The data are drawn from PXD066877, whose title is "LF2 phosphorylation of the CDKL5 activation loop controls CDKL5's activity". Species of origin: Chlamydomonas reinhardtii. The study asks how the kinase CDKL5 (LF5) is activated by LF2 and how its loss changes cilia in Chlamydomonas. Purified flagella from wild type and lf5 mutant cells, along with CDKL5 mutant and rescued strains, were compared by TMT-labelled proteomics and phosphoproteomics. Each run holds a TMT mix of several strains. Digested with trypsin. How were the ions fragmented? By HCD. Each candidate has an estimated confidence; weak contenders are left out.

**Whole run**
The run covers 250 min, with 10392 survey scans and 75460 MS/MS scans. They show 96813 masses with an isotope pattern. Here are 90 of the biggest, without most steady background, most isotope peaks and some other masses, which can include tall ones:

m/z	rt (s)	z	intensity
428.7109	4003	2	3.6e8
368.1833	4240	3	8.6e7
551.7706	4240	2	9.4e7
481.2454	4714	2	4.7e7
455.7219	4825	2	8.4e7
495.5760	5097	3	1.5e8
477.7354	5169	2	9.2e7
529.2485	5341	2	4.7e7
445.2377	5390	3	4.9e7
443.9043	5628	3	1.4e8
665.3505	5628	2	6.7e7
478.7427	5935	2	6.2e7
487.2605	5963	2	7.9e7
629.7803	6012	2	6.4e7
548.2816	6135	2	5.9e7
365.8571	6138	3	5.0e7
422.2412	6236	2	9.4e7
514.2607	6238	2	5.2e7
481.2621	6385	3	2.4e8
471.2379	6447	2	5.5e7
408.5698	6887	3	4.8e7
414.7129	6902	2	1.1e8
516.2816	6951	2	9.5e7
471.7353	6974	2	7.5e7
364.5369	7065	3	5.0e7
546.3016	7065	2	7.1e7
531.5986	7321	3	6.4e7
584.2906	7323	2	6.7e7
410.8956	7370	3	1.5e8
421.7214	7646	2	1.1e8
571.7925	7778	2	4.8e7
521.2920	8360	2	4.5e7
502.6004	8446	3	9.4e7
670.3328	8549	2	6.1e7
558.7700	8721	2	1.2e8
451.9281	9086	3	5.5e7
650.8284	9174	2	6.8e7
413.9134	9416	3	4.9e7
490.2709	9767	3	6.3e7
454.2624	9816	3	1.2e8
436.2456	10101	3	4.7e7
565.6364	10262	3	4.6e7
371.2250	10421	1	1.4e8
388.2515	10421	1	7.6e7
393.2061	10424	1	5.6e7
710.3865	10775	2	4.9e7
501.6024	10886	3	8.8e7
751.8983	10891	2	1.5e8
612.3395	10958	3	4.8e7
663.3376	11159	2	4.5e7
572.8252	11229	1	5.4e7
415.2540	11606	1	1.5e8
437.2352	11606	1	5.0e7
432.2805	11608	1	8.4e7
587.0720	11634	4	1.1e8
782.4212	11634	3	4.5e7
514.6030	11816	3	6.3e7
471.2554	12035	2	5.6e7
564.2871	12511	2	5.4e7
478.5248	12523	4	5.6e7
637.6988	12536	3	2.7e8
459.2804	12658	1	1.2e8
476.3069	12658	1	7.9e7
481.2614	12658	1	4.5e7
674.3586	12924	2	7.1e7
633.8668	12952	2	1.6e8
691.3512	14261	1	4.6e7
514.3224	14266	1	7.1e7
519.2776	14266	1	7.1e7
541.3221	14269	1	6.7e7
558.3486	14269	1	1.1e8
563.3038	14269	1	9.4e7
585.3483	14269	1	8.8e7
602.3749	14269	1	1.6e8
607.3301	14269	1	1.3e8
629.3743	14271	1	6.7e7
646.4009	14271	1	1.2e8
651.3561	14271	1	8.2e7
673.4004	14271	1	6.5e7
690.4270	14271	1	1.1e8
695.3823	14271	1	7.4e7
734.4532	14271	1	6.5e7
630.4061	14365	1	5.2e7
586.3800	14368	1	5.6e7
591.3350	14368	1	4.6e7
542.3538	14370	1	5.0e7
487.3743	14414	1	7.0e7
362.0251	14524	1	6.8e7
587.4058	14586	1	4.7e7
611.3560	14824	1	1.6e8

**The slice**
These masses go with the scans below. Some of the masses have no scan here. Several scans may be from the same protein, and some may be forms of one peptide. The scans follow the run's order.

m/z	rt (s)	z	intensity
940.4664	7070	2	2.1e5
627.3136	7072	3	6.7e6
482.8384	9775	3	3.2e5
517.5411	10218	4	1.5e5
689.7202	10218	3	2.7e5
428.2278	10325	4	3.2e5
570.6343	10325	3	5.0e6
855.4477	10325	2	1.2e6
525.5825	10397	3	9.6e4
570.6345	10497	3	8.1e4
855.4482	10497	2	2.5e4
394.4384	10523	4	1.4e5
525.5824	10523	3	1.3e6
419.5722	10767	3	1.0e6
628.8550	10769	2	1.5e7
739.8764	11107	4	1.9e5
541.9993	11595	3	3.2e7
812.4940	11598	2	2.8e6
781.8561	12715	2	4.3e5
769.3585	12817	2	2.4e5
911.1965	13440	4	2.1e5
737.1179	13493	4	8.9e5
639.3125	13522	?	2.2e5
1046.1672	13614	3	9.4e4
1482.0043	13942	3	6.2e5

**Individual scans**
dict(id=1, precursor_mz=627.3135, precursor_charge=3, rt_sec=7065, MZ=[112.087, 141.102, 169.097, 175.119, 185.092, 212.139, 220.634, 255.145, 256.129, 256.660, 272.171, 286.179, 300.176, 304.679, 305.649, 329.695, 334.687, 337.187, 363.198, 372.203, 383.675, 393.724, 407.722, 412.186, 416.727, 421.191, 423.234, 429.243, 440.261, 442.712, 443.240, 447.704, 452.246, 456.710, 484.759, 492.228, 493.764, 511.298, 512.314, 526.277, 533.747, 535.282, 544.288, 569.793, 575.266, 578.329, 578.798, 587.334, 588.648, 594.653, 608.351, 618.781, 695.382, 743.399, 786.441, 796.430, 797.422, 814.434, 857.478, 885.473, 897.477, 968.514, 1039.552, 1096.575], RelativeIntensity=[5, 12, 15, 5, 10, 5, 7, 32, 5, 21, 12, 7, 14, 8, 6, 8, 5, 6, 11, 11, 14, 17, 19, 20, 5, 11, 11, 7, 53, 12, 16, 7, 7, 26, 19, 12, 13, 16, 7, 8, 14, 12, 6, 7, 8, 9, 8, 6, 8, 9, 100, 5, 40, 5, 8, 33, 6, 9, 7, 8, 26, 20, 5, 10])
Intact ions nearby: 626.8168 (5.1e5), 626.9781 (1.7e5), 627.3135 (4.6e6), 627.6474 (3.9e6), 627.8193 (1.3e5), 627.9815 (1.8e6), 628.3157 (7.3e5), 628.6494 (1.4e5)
Proposed sequence: [+229.1629]-RGS[+79.9663]SSGAATTSPAPAPR 98%
Protein: Uncharacterized protein (CHLRE_02g147750v5, A0A2K3E3S5)
Peak labels:
ion	m/z
imm(R-NH3)	112.09
internal-PA-CO	141.10
internal-PA	169.10
y1	175.12
internal-SP	185.09
y4++	220.63
y2-NH3	255.15
internal-SPA	256.13
b3-H3PO4++	256.66
y2	272.17
b4-H3PO4++	300.18
y6++	304.68
b3++	305.65
internal-PAPA	337.19
b6-H3PO4++	372.20
b5-H2O++	383.68
b7-H3PO4++	407.72
b6-H2O++	412.19
b6++	421.19
y4-NH3	423.23
y4	440.26
b8-H3PO4++	443.24
b7-H2O++	447.70
b7++	456.71
y10++	484.76
b8++	492.23
b9-H3PO4++	493.76
y5	511.30
b3-H3PO4	512.31
b9-H2O++	533.75
b10-H3PO4++	544.29
prec-H3PO4+++	594.65
y6	608.35
y7	695.38
b6-H3PO4	743.40
y8	796.43
b7-H3PO4	814.43
b8-H3PO4	885.47
y9	897.48
y10	968.51
y11	1039.55
y12	1096.58

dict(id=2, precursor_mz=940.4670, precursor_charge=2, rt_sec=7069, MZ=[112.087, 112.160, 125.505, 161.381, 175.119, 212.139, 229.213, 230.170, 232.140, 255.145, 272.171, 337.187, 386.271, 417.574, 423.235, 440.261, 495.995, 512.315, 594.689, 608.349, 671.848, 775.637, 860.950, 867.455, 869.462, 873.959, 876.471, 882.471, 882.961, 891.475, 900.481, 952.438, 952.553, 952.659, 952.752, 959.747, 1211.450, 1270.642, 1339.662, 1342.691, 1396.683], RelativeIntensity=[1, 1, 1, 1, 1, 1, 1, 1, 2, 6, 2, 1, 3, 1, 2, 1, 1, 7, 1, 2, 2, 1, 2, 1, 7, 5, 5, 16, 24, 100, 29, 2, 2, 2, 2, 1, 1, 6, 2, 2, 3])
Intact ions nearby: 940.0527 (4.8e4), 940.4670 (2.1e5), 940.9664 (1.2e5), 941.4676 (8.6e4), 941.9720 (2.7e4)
Same neutral mass as scan 1, in a different charge state and at about the same time. Shared peaks include scan 1's y1, y2, y4 and y6.
Proposed sequence: [+229.1629]-RGS[+79.9663]SSGAATTSPAPAPR 85%; else something else 15%
Protein: Uncharacterized protein (CHLRE_02g147750v5, A0A2K3E3S5)
Peak labels:
ion	m/z
imm(R-NH3)	112.09
y1	175.12
tag ion	230.17
y2-NH3	255.15
y2	272.17
internal-PAPA	337.19
b1	386.27
y4-NH3	423.24
y4	440.26
b3-H3PO4	512.32
y6	608.35
b13-H3PO4++	671.85
prec-H3PO4++	891.48
y14	1270.64
y15-H3PO4	1339.66
b13-H3PO4	1342.69
y16-H3PO4	1396.68

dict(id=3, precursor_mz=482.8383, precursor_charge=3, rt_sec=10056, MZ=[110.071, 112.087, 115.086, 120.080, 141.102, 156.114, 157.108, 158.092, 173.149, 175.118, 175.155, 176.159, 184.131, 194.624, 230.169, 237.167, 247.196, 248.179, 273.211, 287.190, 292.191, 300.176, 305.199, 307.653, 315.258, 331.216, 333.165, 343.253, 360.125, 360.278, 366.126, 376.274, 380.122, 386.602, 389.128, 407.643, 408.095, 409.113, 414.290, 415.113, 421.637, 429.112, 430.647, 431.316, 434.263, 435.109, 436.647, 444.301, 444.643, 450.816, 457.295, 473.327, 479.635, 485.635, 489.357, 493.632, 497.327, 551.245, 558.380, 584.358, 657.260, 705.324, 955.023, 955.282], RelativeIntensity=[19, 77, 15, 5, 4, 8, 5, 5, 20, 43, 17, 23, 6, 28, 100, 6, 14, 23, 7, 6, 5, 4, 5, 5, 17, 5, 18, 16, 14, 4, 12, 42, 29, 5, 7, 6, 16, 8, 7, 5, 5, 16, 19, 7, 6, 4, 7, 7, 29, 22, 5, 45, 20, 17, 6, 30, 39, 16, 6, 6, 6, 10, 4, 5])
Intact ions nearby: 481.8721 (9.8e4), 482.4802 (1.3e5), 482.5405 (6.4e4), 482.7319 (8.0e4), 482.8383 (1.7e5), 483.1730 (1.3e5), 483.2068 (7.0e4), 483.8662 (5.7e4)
Proposed sequence: no peptide assigned

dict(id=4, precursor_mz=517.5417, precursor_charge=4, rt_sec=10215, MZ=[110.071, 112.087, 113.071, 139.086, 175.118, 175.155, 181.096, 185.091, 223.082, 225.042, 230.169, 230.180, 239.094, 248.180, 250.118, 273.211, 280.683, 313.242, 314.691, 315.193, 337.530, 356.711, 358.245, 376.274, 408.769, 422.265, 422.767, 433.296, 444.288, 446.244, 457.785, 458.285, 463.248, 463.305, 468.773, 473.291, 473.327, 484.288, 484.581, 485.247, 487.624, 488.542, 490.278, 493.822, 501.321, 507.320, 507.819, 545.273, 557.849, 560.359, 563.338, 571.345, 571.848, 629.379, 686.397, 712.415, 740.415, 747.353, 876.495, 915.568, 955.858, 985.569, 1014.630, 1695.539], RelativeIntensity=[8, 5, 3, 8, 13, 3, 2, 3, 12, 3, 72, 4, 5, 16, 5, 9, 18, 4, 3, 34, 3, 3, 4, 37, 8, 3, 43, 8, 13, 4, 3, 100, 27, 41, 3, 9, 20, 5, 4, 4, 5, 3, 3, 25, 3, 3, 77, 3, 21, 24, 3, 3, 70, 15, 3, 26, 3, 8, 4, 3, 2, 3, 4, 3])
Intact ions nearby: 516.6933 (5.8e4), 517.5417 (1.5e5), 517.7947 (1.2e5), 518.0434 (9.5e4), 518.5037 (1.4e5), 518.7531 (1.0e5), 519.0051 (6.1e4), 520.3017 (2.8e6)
Proposed sequence: [+229.1629]-K[+229.1629]QEAVQPTS[+79.9663]PSK[+229.1629] 99%
Protein: Pyruvate kinase (CHLRE_05g234700v5, A0A2K3DST4)
Peak labels:
ion	m/z
internal-PS	185.09
tag ion	230.17
y3++	280.68
y4-H3PO4++	315.19
b2++	358.25
y1	376.27
b3++	422.77
b4++	458.29
y2	463.31
b5++	507.82
y3	560.36
b6-NH3++	563.34
b6++	571.85
y4-H3PO4	629.38
b4	915.57
b5	1014.63

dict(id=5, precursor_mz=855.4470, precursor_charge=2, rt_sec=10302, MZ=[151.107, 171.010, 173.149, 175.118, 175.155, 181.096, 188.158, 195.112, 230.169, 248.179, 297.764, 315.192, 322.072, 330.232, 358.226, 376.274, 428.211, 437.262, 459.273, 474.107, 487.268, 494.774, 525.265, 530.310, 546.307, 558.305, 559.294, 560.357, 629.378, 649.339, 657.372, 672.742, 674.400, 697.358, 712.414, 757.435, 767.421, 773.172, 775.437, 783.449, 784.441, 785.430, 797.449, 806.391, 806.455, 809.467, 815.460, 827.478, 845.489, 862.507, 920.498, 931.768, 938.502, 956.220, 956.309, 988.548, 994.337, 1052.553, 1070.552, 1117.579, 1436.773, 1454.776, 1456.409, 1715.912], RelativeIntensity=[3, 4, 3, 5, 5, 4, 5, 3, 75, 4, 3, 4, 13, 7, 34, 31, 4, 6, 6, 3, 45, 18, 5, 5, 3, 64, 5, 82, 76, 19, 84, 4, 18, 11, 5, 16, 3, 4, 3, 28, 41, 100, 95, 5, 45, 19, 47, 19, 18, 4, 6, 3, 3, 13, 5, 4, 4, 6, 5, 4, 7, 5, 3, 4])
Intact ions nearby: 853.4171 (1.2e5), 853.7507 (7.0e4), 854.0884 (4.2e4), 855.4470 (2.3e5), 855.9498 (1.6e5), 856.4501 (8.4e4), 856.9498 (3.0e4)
Relative to scan 4, this peptide measures about 357.26 Da lighter. Recurring here: scan 4's y1 and y3. Moved by the same mass: that scan's b4 to 558.31 (b3 here), b5 to 657.37 (b4 here).
Proposed sequence: [+229.1629]-QEAVQPTS[+79.9663]PSK[+229.1629] 98%
Protein: Pyruvate kinase (CHLRE_05g234700v5, A0A2K3DST4)
Peak labels:
ion	m/z
tag ion	230.17
a1	330.23
b1	358.23
y1	376.27
internal-EAVQ	428.21
a2	459.27
b2	487.27
a3	530.31
b3	558.31
y3	560.36
y4-H3PO4	629.38
b4	657.37
a5	757.44
b5-H2O	767.42
b5	785.43
prec-H3PO4++	806.46
y6-H3PO4	827.48
b8-H3PO4	1052.55

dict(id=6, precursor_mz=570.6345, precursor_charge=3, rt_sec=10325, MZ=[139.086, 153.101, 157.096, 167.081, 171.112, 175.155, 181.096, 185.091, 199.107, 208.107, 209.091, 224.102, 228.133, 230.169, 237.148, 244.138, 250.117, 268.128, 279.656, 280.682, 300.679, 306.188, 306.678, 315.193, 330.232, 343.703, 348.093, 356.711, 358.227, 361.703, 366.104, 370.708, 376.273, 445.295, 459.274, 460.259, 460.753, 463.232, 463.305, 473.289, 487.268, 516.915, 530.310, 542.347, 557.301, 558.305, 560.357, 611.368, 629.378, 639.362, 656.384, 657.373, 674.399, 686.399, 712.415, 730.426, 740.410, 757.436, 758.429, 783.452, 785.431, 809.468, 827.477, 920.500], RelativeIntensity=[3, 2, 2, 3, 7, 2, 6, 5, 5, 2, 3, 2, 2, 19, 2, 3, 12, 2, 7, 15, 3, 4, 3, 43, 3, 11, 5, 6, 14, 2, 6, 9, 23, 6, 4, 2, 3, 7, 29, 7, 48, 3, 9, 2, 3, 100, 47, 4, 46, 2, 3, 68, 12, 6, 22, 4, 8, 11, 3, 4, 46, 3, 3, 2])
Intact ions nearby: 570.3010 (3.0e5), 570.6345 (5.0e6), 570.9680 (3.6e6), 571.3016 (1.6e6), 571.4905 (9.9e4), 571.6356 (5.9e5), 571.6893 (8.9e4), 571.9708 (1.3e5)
Same neutral mass as scan 5, in a different charge state and at about the same time. Recurring here: scan 5's b1, b2, b3, b4, b5, y1 and y3.
Proposed sequence: [+229.1629]-QEAVQPTS[+79.9663]PSK[+229.1629] 98%
Protein: Pyruvate kinase (CHLRE_05g234700v5, A0A2K3DST4)
Peak labels:
ion	m/z
internal-PS-CO	157.10
internal-PS-H2O	167.08
internal-AV	171.11
internal-PT-H2O	181.10
internal-PS	185.09
internal-PT	199.11
internal-VQ	228.13
tag ion	230.17
y3++	280.68
y4-H3PO4++	315.19
a1	330.23
internal-PTS[+79.9663]-H2O	348.09
b1	358.23
internal-PTS[+79.9663]	366.10
y1	376.27
y2-H2O	445.30
a2	459.27
y6++	463.23
y2	463.31
b2	487.27
a3	530.31
y3-H2O	542.35
b3	558.31
y3	560.36
y4-H3PO4	629.38
b4-H2O	639.36
b4	657.37
y5-H3PO4	730.43
a5	757.44
b5	785.43
y6-H3PO4	827.48

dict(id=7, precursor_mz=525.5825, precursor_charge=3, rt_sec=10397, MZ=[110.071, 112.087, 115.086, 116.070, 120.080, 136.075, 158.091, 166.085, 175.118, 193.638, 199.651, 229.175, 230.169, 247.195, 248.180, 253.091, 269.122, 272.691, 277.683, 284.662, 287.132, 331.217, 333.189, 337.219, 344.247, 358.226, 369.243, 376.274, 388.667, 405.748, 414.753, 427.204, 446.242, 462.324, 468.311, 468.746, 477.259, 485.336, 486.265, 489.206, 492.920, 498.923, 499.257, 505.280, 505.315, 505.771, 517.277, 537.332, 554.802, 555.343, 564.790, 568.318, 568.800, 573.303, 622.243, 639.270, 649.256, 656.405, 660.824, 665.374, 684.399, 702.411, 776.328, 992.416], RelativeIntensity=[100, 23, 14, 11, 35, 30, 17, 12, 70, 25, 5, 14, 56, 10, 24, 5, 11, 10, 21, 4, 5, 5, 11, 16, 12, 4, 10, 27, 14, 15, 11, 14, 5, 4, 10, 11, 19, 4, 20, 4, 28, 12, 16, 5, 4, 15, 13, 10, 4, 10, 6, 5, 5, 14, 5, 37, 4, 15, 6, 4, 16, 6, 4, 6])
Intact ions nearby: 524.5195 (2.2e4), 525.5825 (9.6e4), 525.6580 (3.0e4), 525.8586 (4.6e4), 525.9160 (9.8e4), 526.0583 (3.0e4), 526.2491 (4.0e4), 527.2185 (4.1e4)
Proposed sequence: [+229.1629]-RVS[+79.9663]FHDGYER 99%
Protein: Uncharacterized protein (CHLRE_02g147750v5, A0A2K3E3S5)
Peak labels:
ion	m/z
imm(H)	110.07
imm(R-NH3)	112.09
imm(F)	120.08
imm(Y)	136.08
y1-NH3	158.09
y1	175.12
b1++	193.64
tag ion	230.17
internal-HD	253.09
b3-H3PO4++	277.68
y2-NH3	287.13
y6++	388.67
b2-NH3	468.31
b6-H3PO4++	477.26
b2	485.34
prec-H3PO4+++	492.92
b7-H3PO4++	505.77
y5-NH3	622.24
y5	639.27
y6	776.33
y8-H3PO4	992.42

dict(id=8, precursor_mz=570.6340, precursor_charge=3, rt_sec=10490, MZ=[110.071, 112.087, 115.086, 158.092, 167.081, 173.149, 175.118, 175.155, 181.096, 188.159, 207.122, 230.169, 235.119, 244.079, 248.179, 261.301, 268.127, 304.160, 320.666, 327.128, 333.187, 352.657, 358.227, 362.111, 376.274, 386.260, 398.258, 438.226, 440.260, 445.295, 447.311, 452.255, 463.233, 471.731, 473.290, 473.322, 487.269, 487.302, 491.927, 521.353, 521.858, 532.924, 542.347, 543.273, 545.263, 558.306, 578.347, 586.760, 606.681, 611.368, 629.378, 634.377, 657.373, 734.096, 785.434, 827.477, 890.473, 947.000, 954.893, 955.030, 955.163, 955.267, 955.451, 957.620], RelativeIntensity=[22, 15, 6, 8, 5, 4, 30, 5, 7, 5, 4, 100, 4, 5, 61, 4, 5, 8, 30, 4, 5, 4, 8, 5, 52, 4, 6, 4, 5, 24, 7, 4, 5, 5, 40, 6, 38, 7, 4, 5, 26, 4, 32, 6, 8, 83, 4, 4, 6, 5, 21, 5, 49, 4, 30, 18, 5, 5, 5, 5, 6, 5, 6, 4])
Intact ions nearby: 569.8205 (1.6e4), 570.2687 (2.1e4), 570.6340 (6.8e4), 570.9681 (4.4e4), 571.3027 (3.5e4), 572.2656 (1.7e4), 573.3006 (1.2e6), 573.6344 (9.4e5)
Same neutral mass as scan 5, at another charge, but 3 min later. A modification may sit on another residue here, which would move the fragments between the two sites. Recurring here: that scan's b1, b2, b3, b4, b5 and y1.
Proposed sequence: [+229.1629]-QEAVQPTSPS[+79.9663]K[+229.1629] 99%
Protein: Pyruvate kinase (CHLRE_05g234700v5, A0A2K3DST4)
Peak labels:
ion	m/z
tag ion	230.17
y3++	320.67
b1	358.23
y1	376.27
y2-H3PO4	445.30
y6++	463.23
b2	487.27
y3-H3PO4	542.35
y2	543.27
b3	558.31
y4-H3PO4	629.38
b4	657.37
b5	785.43
y6-H3PO4	827.48

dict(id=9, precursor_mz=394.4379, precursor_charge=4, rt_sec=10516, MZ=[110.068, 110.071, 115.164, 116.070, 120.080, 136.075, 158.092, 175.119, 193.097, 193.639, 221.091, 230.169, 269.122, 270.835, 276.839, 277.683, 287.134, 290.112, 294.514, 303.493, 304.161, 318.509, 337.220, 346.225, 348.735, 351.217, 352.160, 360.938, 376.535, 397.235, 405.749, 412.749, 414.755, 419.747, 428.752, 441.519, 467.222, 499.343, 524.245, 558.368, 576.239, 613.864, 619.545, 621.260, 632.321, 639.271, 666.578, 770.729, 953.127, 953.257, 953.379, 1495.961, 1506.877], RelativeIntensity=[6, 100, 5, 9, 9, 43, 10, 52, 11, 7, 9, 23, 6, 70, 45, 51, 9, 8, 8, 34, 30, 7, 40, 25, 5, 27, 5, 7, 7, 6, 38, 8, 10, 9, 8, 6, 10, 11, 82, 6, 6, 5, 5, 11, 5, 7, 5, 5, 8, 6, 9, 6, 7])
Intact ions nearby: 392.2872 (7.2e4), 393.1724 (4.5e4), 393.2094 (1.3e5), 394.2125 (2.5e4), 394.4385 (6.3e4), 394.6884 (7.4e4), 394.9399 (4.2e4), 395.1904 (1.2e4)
The same neutral mass as scan 7, in a different charge state, but 2 min later. Shared peaks include that scan's b1++, y1 and y5.
Proposed sequence: [+229.1629]-RVS[+79.9663]FHDGYER 99%
Protein: Uncharacterized protein (CHLRE_02g147750v5, A0A2K3E3S5)
Peak labels:
ion	m/z
imm(H)	110.07
imm(F)	120.08
imm(Y)	136.08
y1-NH3	158.09
y1	175.12
internal-GY-CO	193.10
b1++	193.64
internal-GY	221.09
tag ion	230.17
b3-H3PO4++	277.68
y2-NH3	287.13
y2	304.16
b4-H3PO4++	351.22
b5-H3PO4++	419.75
y3	467.22
y4	524.25
y5-H2O	621.26
y5	639.27

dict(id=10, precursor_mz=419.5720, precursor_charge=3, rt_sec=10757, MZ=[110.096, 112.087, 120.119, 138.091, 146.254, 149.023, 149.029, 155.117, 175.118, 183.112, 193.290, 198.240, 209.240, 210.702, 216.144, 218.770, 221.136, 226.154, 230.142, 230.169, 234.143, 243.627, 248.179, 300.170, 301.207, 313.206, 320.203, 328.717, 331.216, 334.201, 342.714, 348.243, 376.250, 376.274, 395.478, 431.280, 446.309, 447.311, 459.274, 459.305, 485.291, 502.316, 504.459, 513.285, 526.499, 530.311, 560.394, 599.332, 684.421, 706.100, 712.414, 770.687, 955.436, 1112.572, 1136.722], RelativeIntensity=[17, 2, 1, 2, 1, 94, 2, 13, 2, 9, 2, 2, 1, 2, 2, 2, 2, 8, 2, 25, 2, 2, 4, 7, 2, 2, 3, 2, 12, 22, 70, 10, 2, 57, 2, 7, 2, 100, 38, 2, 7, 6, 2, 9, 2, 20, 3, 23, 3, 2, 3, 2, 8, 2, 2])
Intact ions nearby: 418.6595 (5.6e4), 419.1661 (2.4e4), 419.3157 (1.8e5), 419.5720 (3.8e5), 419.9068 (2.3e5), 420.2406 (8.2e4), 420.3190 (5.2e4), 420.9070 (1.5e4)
Proposed sequence: [+229.1629]-TQAS[+79.9663]LAK[+229.1629] 99%
Protein: Pyruvate kinase (CHLRE_05g234700v5, A0A2K3DST4)
Peak labels:
ion	m/z
tag ion	230.17
b1	331.22
y1	376.27
a2	431.28
y2	447.31
b2	459.27
a3	502.32
b3-NH3	513.29
b3	530.31
y3	560.39
b4-H3PO4	599.33
b5-H3PO4	712.41

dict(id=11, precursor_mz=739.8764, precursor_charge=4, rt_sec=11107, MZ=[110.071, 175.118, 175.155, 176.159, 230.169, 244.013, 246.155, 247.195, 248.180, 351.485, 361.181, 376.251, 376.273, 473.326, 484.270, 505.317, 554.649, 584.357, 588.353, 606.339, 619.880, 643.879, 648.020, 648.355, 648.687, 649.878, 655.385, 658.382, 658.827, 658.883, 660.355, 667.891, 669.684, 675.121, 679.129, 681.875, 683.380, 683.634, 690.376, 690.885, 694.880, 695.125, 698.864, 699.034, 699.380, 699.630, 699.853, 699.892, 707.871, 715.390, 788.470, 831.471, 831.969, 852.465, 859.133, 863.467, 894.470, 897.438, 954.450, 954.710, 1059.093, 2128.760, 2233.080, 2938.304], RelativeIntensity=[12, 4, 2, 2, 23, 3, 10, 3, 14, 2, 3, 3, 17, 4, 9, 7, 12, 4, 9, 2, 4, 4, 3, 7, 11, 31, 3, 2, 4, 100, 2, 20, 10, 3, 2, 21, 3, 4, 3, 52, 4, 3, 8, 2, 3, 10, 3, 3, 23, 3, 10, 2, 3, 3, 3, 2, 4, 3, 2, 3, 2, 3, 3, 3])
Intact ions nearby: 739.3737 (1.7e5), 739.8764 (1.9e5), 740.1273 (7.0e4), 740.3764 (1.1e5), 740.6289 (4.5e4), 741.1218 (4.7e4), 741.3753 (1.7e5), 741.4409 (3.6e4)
Proposed sequence: unknown

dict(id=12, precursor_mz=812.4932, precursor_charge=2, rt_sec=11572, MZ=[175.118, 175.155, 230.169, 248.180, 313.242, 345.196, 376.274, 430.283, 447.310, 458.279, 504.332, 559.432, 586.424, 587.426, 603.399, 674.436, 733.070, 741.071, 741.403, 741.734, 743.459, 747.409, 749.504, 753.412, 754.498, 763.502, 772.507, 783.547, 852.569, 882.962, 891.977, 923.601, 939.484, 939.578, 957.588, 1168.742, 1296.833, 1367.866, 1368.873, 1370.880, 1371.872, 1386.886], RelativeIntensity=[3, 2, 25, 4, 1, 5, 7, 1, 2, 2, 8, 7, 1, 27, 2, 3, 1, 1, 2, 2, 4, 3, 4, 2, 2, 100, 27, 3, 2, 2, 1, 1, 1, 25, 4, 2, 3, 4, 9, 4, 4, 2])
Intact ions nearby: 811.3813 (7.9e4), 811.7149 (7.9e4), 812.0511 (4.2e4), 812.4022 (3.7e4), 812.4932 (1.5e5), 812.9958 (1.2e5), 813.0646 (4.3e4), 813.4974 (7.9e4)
Proposed sequence: [+229.1629]-K[+229.1629]PVS[+79.9663]AVGAK[+229.1629] 99%
Protein: Central apparatus associated protein C1a-32 (CHLRE_09g389282v5, Q45QX5)
Peak labels:
ion	m/z
tag ion	230.17
y1	376.27
y2-NH3	430.28
y2	447.31
y3	504.33
a1	559.43
b1	587.43
y4	603.40
y5	674.44
y6-H3PO4	743.46
prec-H3PO4++	763.50
b3	783.55
b4-H3PO4	852.57
b5-H3PO4	923.60
y8-H3PO4	939.58

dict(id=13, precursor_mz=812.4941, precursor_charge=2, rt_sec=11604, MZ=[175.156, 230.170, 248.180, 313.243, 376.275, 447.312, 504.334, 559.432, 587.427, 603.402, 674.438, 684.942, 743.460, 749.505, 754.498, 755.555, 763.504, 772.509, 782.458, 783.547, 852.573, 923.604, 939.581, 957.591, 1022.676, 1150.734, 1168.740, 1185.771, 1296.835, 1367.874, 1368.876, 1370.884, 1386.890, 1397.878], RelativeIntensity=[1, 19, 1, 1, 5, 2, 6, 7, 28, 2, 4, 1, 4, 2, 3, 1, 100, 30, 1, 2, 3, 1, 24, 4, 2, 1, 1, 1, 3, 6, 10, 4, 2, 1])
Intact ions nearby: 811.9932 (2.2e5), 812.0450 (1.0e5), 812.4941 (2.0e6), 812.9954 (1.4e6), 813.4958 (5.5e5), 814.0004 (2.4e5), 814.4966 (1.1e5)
The same precursor as scan 12. Shared peaks include scan 12's b1, b3, y1, y2, y3, y4 and y5.
Proposed sequence: [+229.1629]-K[+229.1629]PVS[+79.9663]AVGAK[+229.1629] 99%
Protein: Central apparatus associated protein C1a-32 (CHLRE_09g389282v5, Q45QX5)
Peak labels:
ion	m/z
tag ion	230.17
y1	376.28
y2	447.31
y3	504.33
a1	559.43
b1	587.43
y4	603.40
y5	674.44
y6-H3PO4	743.46
a3	755.56
prec-H3PO4++	763.50
b3	783.55
b4-H3PO4	852.57
b5-H3PO4	923.60
y8-H3PO4	939.58
b6-H3PO4	1022.68
b8-H3PO4	1150.73

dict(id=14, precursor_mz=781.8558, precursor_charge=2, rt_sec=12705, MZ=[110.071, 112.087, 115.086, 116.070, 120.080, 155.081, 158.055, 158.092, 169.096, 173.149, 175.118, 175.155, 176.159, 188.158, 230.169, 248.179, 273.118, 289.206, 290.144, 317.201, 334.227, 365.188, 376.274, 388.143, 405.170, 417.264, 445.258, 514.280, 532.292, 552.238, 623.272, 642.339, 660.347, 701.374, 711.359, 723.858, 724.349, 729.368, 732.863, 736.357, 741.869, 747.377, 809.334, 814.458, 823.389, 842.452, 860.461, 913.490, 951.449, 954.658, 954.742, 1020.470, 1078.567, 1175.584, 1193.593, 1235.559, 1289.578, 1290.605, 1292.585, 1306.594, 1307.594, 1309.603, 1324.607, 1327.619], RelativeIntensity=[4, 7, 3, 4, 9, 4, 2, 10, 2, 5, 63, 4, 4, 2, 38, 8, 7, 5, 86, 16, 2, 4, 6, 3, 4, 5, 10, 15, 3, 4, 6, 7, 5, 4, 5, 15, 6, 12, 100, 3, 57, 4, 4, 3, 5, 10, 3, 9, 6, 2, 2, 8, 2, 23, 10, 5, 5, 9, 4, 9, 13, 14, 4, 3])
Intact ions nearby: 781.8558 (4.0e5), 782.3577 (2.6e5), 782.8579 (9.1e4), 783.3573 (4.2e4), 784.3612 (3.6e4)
Proposed sequence: [+229.1629]-SQS[+79.9663]QSLAFDDR 95%
Protein: Pyruvate kinase (CHLRE_05g234700v5, A0A2K3DST4)
Peak labels:
ion	m/z
imm(R-NH3)	112.09
imm(F)	120.08
y1-NH3	158.09
y1	175.12
tag ion	230.17
y2-NH3	273.12
a1	289.21
y2	290.14
b1	317.20
y3-NH3	388.14
y3	405.17
a2	417.26
b2	445.26
b3-H3PO4	514.28
y4	552.24
y5	623.27
b4-H3PO4	642.34
b5-H3PO4	729.37
prec-H3PO4++	732.86
y6	736.36
b5-H2O	809.33
y7	823.39
b6-H3PO4	842.45
b7-H3PO4	913.49
y8	951.45
y9-H3PO4	1020.47
b9-H3PO4	1175.58
b10-H3PO4	1290.61

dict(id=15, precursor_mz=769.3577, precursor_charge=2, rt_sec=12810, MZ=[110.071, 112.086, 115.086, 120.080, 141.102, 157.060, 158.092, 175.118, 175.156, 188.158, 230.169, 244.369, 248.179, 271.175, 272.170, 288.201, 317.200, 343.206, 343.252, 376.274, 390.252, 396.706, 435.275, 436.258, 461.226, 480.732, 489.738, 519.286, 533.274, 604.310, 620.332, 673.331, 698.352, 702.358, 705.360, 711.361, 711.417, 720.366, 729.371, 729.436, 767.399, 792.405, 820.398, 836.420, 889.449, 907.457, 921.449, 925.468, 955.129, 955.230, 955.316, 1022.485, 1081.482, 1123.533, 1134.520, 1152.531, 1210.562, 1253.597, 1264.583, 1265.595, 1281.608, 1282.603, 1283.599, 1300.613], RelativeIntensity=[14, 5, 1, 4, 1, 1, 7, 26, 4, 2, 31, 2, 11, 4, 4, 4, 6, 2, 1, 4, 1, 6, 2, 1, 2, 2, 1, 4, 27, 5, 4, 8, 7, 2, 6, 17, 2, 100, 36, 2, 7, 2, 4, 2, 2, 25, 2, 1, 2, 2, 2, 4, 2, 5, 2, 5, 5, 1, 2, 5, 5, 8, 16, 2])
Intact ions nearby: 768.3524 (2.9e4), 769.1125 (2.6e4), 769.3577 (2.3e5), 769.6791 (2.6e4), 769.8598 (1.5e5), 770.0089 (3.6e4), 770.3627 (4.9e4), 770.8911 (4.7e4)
Proposed sequence: [+229.1629]-STDAS[+79.9663]FTGSSLR 99%
Protein: Uncharacterized protein (CHLRE_02g147750v5, A0A2K3E3S5)
Peak labels:
ion	m/z
imm(R-NH3)	112.09
imm(F)	120.08
y1-NH3	158.09
y1	175.12
tag ion	230.17
y2-NH3	271.18
y2	288.20
b1	317.20
a2	390.25
y5	519.29
b3	533.27
b4	604.31
y6	620.33
b5-H3PO4	673.33
prec-H3PO4++	720.37
y7	767.40
b6-H3PO4	820.40
y8-H3PO4	836.42
y9-H3PO4	907.46
b7-H3PO4	921.45
y10-H3PO4	1022.49
y11-H3PO4	1123.53
b10-H3PO4	1152.53

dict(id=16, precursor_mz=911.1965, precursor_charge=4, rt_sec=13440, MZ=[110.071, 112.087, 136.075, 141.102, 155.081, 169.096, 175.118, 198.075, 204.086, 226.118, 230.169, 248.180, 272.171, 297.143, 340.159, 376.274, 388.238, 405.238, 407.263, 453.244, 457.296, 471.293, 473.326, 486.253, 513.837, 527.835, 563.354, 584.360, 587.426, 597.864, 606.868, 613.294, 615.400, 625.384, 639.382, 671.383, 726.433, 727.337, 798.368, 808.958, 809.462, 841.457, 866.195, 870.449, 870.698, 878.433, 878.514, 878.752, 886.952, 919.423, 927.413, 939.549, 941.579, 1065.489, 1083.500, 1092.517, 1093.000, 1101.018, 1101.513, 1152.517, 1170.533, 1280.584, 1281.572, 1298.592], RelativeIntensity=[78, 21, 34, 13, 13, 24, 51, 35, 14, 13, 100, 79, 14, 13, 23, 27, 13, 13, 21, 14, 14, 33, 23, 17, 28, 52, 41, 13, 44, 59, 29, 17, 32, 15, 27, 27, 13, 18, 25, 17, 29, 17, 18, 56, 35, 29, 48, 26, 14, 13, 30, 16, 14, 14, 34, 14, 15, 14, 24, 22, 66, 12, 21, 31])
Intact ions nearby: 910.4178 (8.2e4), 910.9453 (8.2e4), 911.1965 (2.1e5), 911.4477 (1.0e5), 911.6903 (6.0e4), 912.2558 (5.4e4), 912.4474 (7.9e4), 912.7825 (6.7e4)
Proposed sequence: no confident match

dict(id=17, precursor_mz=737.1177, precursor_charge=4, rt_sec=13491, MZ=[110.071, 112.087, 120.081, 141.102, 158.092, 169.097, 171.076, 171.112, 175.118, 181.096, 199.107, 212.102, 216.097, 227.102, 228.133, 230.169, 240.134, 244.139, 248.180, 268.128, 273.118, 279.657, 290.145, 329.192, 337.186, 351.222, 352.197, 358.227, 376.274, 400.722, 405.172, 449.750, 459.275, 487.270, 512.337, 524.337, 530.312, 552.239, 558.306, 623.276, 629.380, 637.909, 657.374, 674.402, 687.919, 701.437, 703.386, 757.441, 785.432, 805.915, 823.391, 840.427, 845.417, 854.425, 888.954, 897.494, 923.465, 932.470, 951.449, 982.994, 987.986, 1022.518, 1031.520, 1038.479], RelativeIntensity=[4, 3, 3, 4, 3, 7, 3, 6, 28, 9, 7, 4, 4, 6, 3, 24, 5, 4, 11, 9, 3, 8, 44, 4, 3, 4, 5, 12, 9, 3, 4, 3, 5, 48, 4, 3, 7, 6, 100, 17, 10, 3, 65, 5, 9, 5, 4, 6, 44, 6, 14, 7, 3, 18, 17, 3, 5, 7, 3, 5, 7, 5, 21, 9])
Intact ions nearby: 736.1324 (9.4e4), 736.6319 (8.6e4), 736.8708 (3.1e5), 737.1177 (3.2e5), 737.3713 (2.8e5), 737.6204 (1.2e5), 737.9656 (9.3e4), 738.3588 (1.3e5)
Proposed sequence: [+229.1629]-QEAVQPTSPS[+79.9663]K[+229.1629]SQSQSLAFDDR via the M+1 peak 75%; else [+229.1629]-QEAVQPTSPSK[+229.1629]S[+79.9663]QSQSLAFDDR via the M+1 peak 15%
These differ only in where the modification sits.
Protein: Pyruvate kinase (CHLRE_05g234700v5, A0A2K3DST4)
Peak labels under the best match:
ion	m/z
imm(R-NH3)	112.09
imm(F)	120.08
y1-NH3	158.09
internal-AV	171.11
y1	175.12
internal-PT-H2O	181.10
internal-PT	199.11
internal-SQ	216.10
internal-VQ	228.13
tag ion	230.17
y2-NH3	273.12
y2	290.15
b1	358.23
y3	405.17
a2	459.28
b2	487.27
a3	530.31
y4	552.24
b3	558.31
y5	623.28
a4	629.38
b4	657.37
a5	757.44
b5	785.43
y12++	805.92
y7	823.39
y13-H3PO4++	840.43
y14-H3PO4++	888.95
y15-H3PO4++	932.47
y8	951.45
y16-H3PO4++	982.99
y17-H3PO4++	1031.52
y9	1038.48

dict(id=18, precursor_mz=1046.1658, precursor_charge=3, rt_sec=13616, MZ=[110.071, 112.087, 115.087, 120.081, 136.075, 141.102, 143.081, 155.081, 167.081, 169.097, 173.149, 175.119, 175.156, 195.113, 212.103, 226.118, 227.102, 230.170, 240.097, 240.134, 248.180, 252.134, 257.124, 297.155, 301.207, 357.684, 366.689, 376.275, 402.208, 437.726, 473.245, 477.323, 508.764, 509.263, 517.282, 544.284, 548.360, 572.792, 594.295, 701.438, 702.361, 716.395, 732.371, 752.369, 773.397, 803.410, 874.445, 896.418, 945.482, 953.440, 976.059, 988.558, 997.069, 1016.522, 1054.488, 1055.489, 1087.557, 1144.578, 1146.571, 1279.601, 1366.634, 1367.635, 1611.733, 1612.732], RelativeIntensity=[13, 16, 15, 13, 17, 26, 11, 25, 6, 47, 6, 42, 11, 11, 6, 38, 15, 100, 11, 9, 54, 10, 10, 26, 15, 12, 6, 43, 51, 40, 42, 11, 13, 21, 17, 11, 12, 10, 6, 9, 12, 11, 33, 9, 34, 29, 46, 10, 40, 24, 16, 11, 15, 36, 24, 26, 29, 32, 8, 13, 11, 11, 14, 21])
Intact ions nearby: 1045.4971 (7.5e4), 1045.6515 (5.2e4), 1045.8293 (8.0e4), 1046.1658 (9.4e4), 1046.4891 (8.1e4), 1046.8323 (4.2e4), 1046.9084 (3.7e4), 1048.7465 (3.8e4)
Proposed sequence: [+229.1629]-ASESQAAAAAGPALGSTSGS[+79.9663]VTGGSGTGNFTR via the M+2 peak 80%; else [+229.1629]-ASESQAAAAAGPALGSTS[+79.9663]GSVTGGSGTGNFTR via the M+2 peak 10%
These differ only in where the modification sits.
Protein: Uncharacterized protein (CHLRE_02g147750v5, A0A2K3E3S5)
Peak labels under the best match:
ion	m/z
imm(R-NH3)	112.09
imm(F)	120.08
y1	175.12
internal-AGP	226.12
tag ion	230.17
internal-AAGP	297.16
b1	301.21
b3	517.28
y5	594.30
b5	732.37
y7	752.37
b6	803.41
b7	874.45
y9	896.42
b8	945.48
y10	953.44
b9	1016.52
y11	1054.49
y11 iso1	1055.49
b10	1087.56
b11	1144.58
y14-H3PO4	1279.60
y15-H3PO4	1366.63
y15-H3PO4 iso1	1367.64
y18-H3PO4	1611.73
y18-H3PO4 iso1	1612.73

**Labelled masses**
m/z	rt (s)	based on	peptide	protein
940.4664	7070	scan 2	[+229.1629]-RGS[+79.9663]SSGAATTSPAPAPR	Uncharacterized protein (A0A2K3E3S5)
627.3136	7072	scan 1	[+229.1629]-RGS[+79.9663]SSGAATTSPAPAPR	Uncharacterized protein (A0A2K3E3S5)
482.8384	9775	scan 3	not assigned	-
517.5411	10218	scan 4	[+229.1629]-K[+229.1629]QEAVQPTS[+79.9663]PSK[+229.1629]	Pyruvate kinase (A0A2K3DST4)
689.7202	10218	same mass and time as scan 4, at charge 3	[+229.1629]-K[+229.1629]QEAVQPTS[+79.9663]PSK[+229.1629]	Pyruvate kinase (A0A2K3DST4)
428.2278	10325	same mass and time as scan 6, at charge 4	[+229.1629]-QEAVQPTS[+79.9663]PSK[+229.1629]	Pyruvate kinase (A0A2K3DST4)
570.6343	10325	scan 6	[+229.1629]-QEAVQPTS[+79.9663]PSK[+229.1629]	Pyruvate kinase (A0A2K3DST4)
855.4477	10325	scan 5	[+229.1629]-QEAVQPTS[+79.9663]PSK[+229.1629]	Pyruvate kinase (A0A2K3DST4)
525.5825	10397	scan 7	[+229.1629]-RVS[+79.9663]FHDGYER	Uncharacterized protein (A0A2K3E3S5)
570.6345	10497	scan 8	[+229.1629]-QEAVQPTSPS[+79.9663]K[+229.1629]	Pyruvate kinase (A0A2K3DST4)
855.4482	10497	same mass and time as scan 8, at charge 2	[+229.1629]-QEAVQPTSPS[+79.9663]K[+229.1629]	Pyruvate kinase (A0A2K3DST4)
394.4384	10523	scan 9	[+229.1629]-RVS[+79.9663]FHDGYER	Uncharacterized protein (A0A2K3E3S5)
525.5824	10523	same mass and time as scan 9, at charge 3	[+229.1629]-RVS[+79.9663]FHDGYER	Uncharacterized protein (A0A2K3E3S5)
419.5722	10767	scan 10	[+229.1629]-TQAS[+79.9663]LAK[+229.1629]	Pyruvate kinase (A0A2K3DST4)
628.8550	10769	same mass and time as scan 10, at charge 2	[+229.1629]-TQAS[+79.9663]LAK[+229.1629]	Pyruvate kinase (A0A2K3DST4)
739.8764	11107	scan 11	not assigned	-
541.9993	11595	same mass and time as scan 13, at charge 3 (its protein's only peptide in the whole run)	[+229.1629]-K[+229.1629]PVS[+79.9663]AVGAK[+229.1629]	Central apparatus associated protein C1a-32 (Q45QX5) (rests on one peptide)
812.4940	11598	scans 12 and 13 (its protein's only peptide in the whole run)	[+229.1629]-K[+229.1629]PVS[+79.9663]AVGAK[+229.1629]	Central apparatus associated protein C1a-32 (Q45QX5) (rests on one peptide)
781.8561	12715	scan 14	[+229.1629]-SQS[+79.9663]QSLAFDDR	Pyruvate kinase (A0A2K3DST4)
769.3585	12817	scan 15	[+229.1629]-STDAS[+79.9663]FTGSSLR	Uncharacterized protein (A0A2K3E3S5)
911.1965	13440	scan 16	not assigned	-
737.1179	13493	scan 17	[+229.1629]-QEAVQPTSPS[+79.9663]K[+229.1629]SQSQSLAFDDR via the M+1 peak (site uncertain)	Pyruvate kinase (A0A2K3DST4)
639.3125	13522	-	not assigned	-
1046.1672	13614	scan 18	[+229.1629]-ASESQAAAAAGPALGSTSGS[+79.9663]VTGGSGTGNFTR via the M+2 peak (site uncertain)	Uncharacterized protein (A0A2K3E3S5)
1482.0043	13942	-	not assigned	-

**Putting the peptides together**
- Scans 1, 2, 7, 9, 15 and 18: 4 peptides of Uncharacterized protein (CHLRE_02g147750v5, A0A2K3E3S5). These scans cover residues 83-114, 116-127, 303-319 and 1121-1130 of its 1130 residues.
- Scans 4, 5, 6, 8, 10, 14 and 17: 5 peptides of Pyruvate kinase (CHLRE_05g234700v5, A0A2K3DST4). These scans cover residues 56-78 and 85-91 of its 2306 residues.